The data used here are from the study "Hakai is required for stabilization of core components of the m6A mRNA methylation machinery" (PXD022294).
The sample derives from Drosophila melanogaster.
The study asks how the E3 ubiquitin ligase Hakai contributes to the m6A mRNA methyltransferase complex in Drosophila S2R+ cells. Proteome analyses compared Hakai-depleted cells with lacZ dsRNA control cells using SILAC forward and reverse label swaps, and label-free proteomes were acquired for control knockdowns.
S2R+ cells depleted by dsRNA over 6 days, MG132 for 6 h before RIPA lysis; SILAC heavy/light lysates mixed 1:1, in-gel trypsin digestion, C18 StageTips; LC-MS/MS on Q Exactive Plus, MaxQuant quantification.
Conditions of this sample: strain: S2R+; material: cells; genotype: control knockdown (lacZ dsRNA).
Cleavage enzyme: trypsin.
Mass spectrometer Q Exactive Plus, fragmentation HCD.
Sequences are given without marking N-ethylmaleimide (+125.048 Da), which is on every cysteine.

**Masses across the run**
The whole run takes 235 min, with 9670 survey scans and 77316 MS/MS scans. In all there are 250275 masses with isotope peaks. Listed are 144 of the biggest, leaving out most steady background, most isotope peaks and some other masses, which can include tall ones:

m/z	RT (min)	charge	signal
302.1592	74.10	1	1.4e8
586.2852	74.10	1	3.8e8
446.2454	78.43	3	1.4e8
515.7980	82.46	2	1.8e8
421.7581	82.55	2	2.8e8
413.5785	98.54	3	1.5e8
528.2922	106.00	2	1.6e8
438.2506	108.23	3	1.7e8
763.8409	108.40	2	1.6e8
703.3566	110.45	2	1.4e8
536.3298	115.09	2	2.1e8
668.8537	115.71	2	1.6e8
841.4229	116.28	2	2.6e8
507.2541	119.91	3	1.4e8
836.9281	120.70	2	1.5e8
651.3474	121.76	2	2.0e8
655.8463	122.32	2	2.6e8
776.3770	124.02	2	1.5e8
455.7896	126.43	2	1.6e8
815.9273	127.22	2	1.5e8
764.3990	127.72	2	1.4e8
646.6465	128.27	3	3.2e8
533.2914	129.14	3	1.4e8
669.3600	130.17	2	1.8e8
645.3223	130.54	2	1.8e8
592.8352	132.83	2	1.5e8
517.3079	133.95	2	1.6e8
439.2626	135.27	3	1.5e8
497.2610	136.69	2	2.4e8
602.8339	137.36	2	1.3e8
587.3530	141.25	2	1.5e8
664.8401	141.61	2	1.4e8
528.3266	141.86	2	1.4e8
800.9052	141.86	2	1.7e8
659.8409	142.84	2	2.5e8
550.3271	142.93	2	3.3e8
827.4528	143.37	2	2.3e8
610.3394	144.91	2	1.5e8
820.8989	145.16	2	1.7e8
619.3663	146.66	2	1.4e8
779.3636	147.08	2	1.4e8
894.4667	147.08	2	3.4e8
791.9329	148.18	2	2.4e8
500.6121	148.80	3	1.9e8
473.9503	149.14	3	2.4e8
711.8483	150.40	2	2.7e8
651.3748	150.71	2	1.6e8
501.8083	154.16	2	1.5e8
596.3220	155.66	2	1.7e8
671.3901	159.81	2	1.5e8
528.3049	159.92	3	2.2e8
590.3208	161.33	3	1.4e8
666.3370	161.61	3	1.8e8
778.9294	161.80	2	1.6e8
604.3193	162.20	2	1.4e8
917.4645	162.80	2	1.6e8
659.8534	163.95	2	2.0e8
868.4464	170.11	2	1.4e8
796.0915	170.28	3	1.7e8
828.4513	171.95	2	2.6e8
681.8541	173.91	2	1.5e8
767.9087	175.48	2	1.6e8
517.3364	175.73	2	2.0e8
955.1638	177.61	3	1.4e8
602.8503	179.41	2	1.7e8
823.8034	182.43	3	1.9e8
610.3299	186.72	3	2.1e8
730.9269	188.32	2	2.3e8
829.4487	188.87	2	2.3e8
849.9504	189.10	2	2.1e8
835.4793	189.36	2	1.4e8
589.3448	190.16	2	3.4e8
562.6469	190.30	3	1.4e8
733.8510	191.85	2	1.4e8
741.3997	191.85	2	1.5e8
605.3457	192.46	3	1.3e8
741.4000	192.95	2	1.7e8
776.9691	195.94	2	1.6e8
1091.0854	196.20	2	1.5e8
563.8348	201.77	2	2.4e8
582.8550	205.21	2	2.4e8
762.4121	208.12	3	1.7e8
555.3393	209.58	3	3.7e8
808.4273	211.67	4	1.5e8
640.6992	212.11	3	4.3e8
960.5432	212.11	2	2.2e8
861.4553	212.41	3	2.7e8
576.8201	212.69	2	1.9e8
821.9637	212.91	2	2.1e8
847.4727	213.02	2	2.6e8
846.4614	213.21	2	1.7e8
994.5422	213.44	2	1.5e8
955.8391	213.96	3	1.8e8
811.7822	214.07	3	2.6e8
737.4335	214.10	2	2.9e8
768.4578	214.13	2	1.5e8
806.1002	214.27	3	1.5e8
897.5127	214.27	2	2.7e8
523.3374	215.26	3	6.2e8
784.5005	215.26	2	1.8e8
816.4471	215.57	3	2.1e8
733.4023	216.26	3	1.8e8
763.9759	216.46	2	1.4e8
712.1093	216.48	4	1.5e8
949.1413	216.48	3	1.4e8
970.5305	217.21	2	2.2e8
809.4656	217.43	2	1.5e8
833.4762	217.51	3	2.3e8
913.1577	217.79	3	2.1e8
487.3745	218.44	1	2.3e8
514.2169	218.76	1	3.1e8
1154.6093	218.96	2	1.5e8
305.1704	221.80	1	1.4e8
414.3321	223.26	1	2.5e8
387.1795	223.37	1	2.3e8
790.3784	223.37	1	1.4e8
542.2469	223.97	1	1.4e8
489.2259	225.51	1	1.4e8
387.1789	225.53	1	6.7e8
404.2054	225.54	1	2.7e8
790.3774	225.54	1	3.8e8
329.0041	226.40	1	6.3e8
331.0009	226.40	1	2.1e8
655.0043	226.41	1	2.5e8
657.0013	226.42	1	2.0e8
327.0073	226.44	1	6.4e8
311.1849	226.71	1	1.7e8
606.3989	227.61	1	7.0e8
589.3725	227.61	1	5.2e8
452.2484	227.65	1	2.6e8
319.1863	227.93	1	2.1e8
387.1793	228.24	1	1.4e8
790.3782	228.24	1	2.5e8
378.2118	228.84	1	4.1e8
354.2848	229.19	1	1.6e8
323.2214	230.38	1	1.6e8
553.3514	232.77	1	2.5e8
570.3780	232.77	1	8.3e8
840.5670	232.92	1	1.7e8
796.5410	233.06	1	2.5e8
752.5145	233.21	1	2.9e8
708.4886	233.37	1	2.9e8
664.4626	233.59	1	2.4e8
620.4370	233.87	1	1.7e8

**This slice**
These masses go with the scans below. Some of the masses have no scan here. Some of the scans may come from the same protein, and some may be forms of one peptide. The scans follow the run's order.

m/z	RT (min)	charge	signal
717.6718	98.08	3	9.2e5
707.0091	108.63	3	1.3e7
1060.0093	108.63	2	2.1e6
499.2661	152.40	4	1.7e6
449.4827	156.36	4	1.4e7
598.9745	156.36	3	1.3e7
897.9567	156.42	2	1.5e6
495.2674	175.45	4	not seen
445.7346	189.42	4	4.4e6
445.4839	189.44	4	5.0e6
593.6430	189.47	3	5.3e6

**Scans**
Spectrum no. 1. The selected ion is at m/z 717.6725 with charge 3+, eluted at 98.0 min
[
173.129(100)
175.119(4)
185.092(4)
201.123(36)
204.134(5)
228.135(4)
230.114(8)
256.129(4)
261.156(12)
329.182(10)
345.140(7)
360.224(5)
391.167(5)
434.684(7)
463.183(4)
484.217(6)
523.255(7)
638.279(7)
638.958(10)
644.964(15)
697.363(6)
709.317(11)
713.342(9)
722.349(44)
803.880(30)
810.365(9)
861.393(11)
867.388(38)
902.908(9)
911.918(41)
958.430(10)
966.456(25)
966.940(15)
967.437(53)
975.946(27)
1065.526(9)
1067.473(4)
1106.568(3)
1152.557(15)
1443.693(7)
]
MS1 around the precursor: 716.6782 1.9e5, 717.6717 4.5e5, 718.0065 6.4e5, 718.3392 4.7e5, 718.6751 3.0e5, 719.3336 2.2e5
Fragment ions:
173.129 a2
201.123 b2
204.134 y2
228.135 int(VQ)
230.114 int(QT)
261.156 y3
329.182 b3
345.140 int(QTD)
360.224 y4
523.255 y5
638.279 y6
709.317 y7
713.342 b14-NH3++
722.349 y15++
803.880 y16++
810.365 y8
861.393 y17++
867.388 y9
902.908 y18-H2O++
911.918 y18++
966.456 y10
966.940 y19-H2O++
967.437 y19-NH3++
975.946 y19++
1065.526 y11
1152.557 y12
1443.693 y15
Interpretation: TVQTDYPGHSVVGTADM(+31.99)VGGK [90%]
Source protein: TEP1-F (Tep4, M9PDR0)

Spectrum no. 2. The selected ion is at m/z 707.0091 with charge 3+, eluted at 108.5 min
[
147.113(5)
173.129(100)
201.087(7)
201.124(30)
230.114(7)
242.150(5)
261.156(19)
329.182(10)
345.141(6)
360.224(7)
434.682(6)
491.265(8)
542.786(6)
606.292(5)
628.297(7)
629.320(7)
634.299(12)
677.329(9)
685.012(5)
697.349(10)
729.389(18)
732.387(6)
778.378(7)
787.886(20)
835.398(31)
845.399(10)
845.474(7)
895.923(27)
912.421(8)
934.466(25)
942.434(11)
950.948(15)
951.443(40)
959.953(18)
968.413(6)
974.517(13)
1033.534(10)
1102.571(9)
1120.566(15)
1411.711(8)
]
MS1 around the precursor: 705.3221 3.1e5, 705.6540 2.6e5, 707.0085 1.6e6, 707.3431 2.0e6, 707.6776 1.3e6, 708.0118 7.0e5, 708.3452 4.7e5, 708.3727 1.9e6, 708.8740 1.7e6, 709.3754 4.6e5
Relative to scan 1, the neutral mass is about 31.99 Da lighter. The peaks in common include scan 1's b2, b3, y3 and y4. Moved by the same mass: that scan's y5 to 491.265, y6 to 606.292, y7 to 677.329, y8 to 778.378, y9 to 835.398.
Fragment ions:
147.113 y1
173.129 a2
201.124 b2
230.114 int(QT)
261.156 y3
329.182 b3
345.141 int(QTD)
360.224 y4
491.265 y5
606.292 y6
629.320 y13++
634.299 b12-NH3++
677.329 y7
697.349 y15-H2O++
778.378 y8
787.886 y16++
835.398 y9
845.399 y17++
895.923 y18++
934.466 y10
950.948 y19-H2O++
951.443 y19-NH3++
959.953 y19++
1033.534 y11
1120.566 y12
1411.711 y15
Interpretation: TVQTDYPGHSVVGTADMVGGK [99%]
Source protein: TEP1-F (Tep4, M9PDR0)

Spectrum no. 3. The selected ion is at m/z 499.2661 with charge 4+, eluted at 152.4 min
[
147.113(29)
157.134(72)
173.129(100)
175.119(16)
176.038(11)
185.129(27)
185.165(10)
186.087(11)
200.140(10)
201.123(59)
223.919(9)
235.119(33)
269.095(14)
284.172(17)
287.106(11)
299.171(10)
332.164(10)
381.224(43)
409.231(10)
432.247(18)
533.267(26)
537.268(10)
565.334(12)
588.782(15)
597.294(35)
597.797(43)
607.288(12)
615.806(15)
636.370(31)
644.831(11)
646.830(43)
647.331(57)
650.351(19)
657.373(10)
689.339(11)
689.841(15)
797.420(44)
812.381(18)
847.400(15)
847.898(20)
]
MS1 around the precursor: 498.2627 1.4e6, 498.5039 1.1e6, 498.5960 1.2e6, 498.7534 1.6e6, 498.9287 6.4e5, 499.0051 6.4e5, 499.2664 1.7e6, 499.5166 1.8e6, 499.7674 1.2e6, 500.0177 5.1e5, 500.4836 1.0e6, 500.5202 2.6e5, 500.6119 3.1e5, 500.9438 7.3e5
Fragment ions:
147.113 y1
200.140 b2
284.172 y2
381.224 y3
657.373 y5
Interpretation: AKLTM(+15.99)DLKDFASYLPHK [90%]
Source protein: TEP1-F (Tep4, M9PDR0)

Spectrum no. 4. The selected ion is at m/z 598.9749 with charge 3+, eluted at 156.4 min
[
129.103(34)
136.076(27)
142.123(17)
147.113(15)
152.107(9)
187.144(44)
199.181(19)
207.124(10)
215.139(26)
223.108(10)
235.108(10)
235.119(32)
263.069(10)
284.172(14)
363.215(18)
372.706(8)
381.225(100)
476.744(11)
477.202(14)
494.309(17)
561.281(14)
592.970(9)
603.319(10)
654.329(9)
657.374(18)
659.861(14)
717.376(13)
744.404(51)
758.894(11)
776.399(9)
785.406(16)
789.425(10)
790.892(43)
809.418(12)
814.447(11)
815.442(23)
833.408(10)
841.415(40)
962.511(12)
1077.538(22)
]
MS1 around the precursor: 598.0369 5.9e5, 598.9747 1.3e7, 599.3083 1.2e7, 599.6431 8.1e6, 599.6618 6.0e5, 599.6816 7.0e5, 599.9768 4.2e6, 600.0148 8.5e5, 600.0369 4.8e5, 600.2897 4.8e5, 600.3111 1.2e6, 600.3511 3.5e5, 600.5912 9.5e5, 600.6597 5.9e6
Relative to scan 3, the neutral mass is about 199.13 Da lighter. Recurring here: scan 3's y1, y2, y3 and y5.
Fragment ions:
129.103 y1-H2O
136.076 Y immonium
147.113 y1
187.144 a2
207.124 int(PH-CO)
215.139 b2
235.119 int(PH)
263.069 int(M(+15.99)D)
284.172 y2
363.215 y3-H2O
372.706 y6++
381.225 y3
477.202 b4
494.309 y4
561.281 y14+++
592.970 p-H2O+++
603.319 y10++
657.374 y5
659.861 y11++
717.376 y12++
744.404 y6
758.894 y13-CH4SO++
790.892 y13++
809.418 y14-CH4SO++
815.442 y7
833.408 b7
841.415 y14++
962.511 y8
1077.538 y9
Interpretation: LTM(+15.99)DLKDFASYLPHK [99%]
Source protein: TEP1-F (Tep4, M9PDR0)

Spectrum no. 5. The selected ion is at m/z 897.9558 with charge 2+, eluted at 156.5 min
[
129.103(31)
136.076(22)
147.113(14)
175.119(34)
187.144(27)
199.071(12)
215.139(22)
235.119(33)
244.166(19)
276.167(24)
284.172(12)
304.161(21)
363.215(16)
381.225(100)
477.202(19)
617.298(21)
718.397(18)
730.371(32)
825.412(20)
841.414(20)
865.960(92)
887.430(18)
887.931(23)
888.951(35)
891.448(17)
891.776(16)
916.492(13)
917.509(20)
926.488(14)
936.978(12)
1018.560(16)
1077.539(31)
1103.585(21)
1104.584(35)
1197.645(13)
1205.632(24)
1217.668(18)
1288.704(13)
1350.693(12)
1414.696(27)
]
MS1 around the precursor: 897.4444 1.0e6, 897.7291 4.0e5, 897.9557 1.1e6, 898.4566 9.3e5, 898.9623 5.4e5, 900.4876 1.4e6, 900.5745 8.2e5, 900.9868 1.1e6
Same neutral mass as scan 4, at another charge and at about the same time. Shared peaks include scan 4's b2, b4, y1, y2, y3, y9 and y14++.
Fragment ions:
129.103 y1-H2O
136.076 Y immonium
147.113 y1
187.144 a2
215.139 b2
284.172 y2
363.215 y3-H2O
381.225 y3
477.202 b4
841.414 y14++
865.960 p-CH4SO++
888.951 p-H2O++
1077.539 y9
1205.632 y10
1350.693 b12-CH4SO
1414.696 b12
Interpretation: LTM(+15.99)DLKDFASYLPHK [99%]
Source protein: TEP1-F (Tep4, M9PDR0)

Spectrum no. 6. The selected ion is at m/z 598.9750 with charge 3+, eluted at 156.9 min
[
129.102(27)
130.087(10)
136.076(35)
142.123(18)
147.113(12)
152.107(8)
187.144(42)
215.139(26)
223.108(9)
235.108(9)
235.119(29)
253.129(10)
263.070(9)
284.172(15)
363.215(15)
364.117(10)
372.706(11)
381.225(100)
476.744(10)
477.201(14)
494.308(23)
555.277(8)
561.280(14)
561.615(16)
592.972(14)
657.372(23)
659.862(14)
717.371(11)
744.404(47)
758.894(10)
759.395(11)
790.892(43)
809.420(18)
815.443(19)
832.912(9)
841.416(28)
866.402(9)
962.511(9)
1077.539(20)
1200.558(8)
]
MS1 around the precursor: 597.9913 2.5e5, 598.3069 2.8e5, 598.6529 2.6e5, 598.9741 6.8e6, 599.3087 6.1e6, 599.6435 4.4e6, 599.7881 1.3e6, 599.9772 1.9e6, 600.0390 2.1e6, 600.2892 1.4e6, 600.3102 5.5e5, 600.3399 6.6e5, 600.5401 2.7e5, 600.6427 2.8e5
Same precursor as scan 4 and at about the same time. The peaks in common include that scan's y7, y8, y9, y11++, y12++, y13++, y14++ and y14+++.
Fragment ions:
129.102 y1-H2O
130.087 y1-NH3
136.076 Y immonium
147.113 y1
187.144 a2
215.139 b2
235.119 int(PH)
263.070 int(M(+15.99)D)
284.172 y2
363.215 y3-H2O
364.117 int(TM(+15.99)D)
372.706 y6++
381.225 y3
477.201 b4
494.308 y4
561.280 y14+++
561.615 y14+++ iso1
592.972 p-H2O+++
657.372 y5
659.862 y11++
717.371 y12++
744.404 y6
758.894 y13-CH4SO++
759.395 y13-CH4SO++ iso1
790.892 y13++
809.420 y14-CH4SO++
815.443 y7
841.416 y14++
962.511 y8
1077.539 y9
Interpretation: LTM(+15.99)DLKDFASYLPHK [99%]
Source protein: TEP1-F (Tep4, M9PDR0)

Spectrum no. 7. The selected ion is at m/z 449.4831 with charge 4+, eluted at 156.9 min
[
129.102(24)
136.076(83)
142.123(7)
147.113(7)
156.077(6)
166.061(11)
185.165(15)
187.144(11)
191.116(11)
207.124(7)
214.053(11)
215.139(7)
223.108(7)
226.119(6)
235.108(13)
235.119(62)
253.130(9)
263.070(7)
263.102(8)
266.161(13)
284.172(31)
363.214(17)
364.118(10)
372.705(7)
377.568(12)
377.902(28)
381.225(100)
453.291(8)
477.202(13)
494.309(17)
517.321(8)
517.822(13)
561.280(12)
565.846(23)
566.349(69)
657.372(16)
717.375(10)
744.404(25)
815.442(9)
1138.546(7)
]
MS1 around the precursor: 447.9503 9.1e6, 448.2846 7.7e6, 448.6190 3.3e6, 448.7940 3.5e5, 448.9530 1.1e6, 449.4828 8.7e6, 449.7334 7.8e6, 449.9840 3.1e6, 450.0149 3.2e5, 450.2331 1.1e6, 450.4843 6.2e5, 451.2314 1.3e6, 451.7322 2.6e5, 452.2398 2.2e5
The same neutral mass as scan 6, at another charge and at about the same time. Recurring here: scan 6's y3, y4, y5, y6, y6++, y7, y12++ and y14+++.
Fragment ions:
129.102 y1-H2O
136.076 Y immonium
147.113 y1
187.144 a2
191.116 y3++
207.124 int(PH-CO)
215.139 b2
235.108 int(DF-CO)
235.119 int(PH)
263.070 int(M(+15.99)D)
263.102 int(DF)
266.161 y2-H2O
284.172 y2
363.214 y3-H2O
364.118 int(TM(+15.99)D)
372.705 y6++
381.225 y3
477.202 b4
494.309 y4
561.280 y14+++
657.372 y5
717.375 y12++
744.404 y6
815.442 y7
1138.546 b10
Interpretation: LTM(+15.99)DLKDFASYLPHK [99%]
Source protein: TEP1-F (Tep4, M9PDR0)

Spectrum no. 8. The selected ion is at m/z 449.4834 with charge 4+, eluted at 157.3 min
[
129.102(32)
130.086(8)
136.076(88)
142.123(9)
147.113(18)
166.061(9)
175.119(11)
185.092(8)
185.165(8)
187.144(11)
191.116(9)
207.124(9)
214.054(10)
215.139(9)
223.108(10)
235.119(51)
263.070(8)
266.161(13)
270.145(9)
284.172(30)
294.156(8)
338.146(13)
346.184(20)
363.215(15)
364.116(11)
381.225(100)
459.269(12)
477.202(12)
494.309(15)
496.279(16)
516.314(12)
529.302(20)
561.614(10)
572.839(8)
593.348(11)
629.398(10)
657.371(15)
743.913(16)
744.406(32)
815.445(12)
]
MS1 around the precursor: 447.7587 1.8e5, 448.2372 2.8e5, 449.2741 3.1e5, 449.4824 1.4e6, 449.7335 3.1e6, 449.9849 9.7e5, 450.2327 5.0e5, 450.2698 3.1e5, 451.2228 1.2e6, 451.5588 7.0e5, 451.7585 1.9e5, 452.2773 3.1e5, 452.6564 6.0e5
Same precursor as scan 7 and at about the same time. Recurring here: scan 7's y1, y2, y3, y3++, y4, y5, y6 and y7.
Fragment ions:
129.102 y1-H2O
130.086 y1-NH3
136.076 Y immonium
147.113 y1
187.144 a2
191.116 y3++
207.124 int(PH-CO)
215.139 b2
235.119 int(PH)
263.070 int(M(+15.99)D)
266.161 y2-H2O
284.172 y2
363.215 y3-H2O
364.116 int(TM(+15.99)D)
381.225 y3
477.202 b4
494.309 y4
657.371 y5
744.406 y6
815.445 y7
Interpretation: LTM(+15.99)DLKDFASYLPHK [99%]
Source protein: TEP1-F (Tep4, M9PDR0)

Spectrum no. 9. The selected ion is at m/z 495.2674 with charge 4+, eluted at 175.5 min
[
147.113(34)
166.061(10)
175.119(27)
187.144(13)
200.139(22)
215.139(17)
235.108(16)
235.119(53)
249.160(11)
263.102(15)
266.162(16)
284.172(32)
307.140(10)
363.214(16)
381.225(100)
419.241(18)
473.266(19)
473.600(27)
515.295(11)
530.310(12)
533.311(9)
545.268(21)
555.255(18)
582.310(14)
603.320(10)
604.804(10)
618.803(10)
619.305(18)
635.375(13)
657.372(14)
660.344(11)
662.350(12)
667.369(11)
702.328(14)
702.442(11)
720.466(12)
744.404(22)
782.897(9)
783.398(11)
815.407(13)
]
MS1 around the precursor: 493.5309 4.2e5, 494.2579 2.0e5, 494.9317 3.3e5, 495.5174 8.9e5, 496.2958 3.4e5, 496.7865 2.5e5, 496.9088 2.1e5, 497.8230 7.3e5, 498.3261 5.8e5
Relative to scan 3, this peptide measures about 15.99 Da lighter. Recurring here: scan 3's b2, y1, y2, y3 and y5.
Fragment ions:
147.113 y1
200.139 b2
266.162 y2-H2O
284.172 y2
363.214 y3-H2O
381.225 y3
582.310 b10++
603.320 y10++
657.372 y5
660.344 b6
744.404 y6
782.897 y13++
783.398 y13++ iso1
Interpretation: AKLTMDLKDFASYLPHK [99%]
Source protein: TEP1-F (Tep4, M9PDR0)

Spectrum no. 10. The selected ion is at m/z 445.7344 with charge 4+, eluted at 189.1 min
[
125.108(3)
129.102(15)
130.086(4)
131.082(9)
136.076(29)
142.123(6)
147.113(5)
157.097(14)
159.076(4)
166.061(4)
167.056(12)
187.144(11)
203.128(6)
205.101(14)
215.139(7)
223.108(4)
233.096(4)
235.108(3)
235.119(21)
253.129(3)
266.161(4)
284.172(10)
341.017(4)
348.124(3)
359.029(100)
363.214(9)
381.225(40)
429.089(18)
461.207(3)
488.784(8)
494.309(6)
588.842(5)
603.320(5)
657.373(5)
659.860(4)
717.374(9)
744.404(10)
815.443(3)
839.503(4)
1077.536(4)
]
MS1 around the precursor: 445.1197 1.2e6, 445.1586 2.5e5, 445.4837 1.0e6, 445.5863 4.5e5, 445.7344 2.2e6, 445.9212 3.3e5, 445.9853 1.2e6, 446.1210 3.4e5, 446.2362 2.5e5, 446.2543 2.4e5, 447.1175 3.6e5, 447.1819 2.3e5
Fragment ions:
129.102 y1-H2O
130.086 y1-NH3
136.076 Y immonium
147.113 y1
187.144 a2
215.139 b2
266.161 y2-H2O
284.172 y2
348.124 int(TMD)
363.214 y3-H2O
381.225 y3
461.207 b4
494.309 y4
603.320 y10++
657.373 y5
659.860 y11++
717.374 y12++
744.404 y6
815.443 y7
1077.536 y9
Interpretation: LTMDLKDFASYLPHK isolated at M+1 [99%]
Source protein: TEP1-F (Tep4, M9PDR0)

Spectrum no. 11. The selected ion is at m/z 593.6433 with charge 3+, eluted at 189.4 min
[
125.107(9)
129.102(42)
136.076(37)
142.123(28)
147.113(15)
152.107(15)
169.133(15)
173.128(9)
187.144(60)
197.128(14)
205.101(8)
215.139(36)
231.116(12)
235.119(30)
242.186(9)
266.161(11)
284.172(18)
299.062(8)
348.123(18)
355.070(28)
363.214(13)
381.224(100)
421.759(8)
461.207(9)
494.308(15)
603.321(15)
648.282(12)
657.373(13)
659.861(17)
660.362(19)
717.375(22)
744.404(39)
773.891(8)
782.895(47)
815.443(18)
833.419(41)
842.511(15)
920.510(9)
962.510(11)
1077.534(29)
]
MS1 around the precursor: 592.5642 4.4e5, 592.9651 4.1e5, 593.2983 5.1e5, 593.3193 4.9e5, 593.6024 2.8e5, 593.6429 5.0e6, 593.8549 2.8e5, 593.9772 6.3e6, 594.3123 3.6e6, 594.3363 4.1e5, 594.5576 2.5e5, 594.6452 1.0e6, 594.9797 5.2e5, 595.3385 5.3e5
Relative to scan 5, the neutral mass is about 15.99 Da lighter. Recurring here: that scan's b2, y1, y2, y3 and y9. Shifted by that mass, divided by the ion's charge: scan 5's b4 to 461.207, y14++ to 833.419.
Fragment ions:
129.102 y1-H2O
136.076 Y immonium
147.113 y1
187.144 a2
197.128 b2-H2O
215.139 b2
235.119 int(PH)
242.186 int(LK)
266.161 y2-H2O
284.172 y2
348.123 int(TMD)
363.214 y3-H2O
381.224 y3
461.207 b4
494.308 y4
603.321 y10++
657.373 y5
659.861 y11++
660.362 y11++ iso1
717.375 y12++
744.404 y6
773.891 y13-H2O++
782.895 y13++
815.443 y7
833.419 y14++
962.510 y8
1077.534 y9
Interpretation: LTMDLKDFASYLPHK [99%]
Source protein: TEP1-F (Tep4, M9PDR0)

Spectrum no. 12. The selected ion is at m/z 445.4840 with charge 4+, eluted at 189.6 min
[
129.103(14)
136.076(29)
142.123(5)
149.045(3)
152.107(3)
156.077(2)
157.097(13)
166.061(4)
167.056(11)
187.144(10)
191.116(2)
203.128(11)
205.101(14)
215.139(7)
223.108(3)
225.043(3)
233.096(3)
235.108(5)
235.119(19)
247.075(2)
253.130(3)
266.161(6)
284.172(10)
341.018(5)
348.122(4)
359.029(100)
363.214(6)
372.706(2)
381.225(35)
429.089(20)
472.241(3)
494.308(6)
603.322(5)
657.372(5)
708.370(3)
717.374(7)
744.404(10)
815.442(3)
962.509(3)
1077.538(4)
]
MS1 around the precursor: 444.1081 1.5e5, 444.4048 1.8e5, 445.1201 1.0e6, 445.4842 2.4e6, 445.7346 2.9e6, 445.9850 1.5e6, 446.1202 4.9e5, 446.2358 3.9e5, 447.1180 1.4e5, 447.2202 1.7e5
The same neutral mass as scan 11, at another charge and at about the same time. The peaks in common include scan 11's y4, y5, y6, y7, y8, y9, y10++ and y12++.
Fragment ions:
129.103 y1-H2O
136.076 Y immonium
187.144 a2
191.116 y3++
215.139 b2
266.161 y2-H2O
284.172 y2
348.122 int(TMD)
363.214 y3-H2O
372.706 y6++
381.225 y3
472.241 int(DLKD)
494.308 y4
603.322 y10++
657.372 y5
708.370 y12-H2O++
717.374 y12++
744.404 y6
815.442 y7
962.509 y8
1077.538 y9
Interpretation: LTMDLKDFASYLPHK [99%]
Source protein: TEP1-F (Tep4, M9PDR0)

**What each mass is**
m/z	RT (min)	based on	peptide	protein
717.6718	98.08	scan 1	TVQTDYPGHSVVGTADM(+31.99)VGGK	Tep4
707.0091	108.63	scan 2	TVQTDYPGHSVVGTADMVGGK	Tep4
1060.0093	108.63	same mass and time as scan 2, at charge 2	TVQTDYPGHSVVGTADMVGGK	Tep4
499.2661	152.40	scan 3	AKLTM(+15.99)DLKDFASYLPHK	Tep4
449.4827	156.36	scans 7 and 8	LTM(+15.99)DLKDFASYLPHK	Tep4
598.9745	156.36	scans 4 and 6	LTM(+15.99)DLKDFASYLPHK	Tep4
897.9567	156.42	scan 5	LTM(+15.99)DLKDFASYLPHK	Tep4
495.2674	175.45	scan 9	AKLTMDLKDFASYLPHK	Tep4
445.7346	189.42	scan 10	LTMDLKDFASYLPHK isolated at M+1	Tep4
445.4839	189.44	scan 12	LTMDLKDFASYLPHK	Tep4
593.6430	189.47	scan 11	LTMDLKDFASYLPHK	Tep4

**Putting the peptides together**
- Scans 1, 2, 3, 4, 5, 6, 7, 8, 9, 10, 11 and 12: 3 peptides of TEP1-F (Tep4, M9PDR0). These scans cover residues 302-339 of its 1498 residues.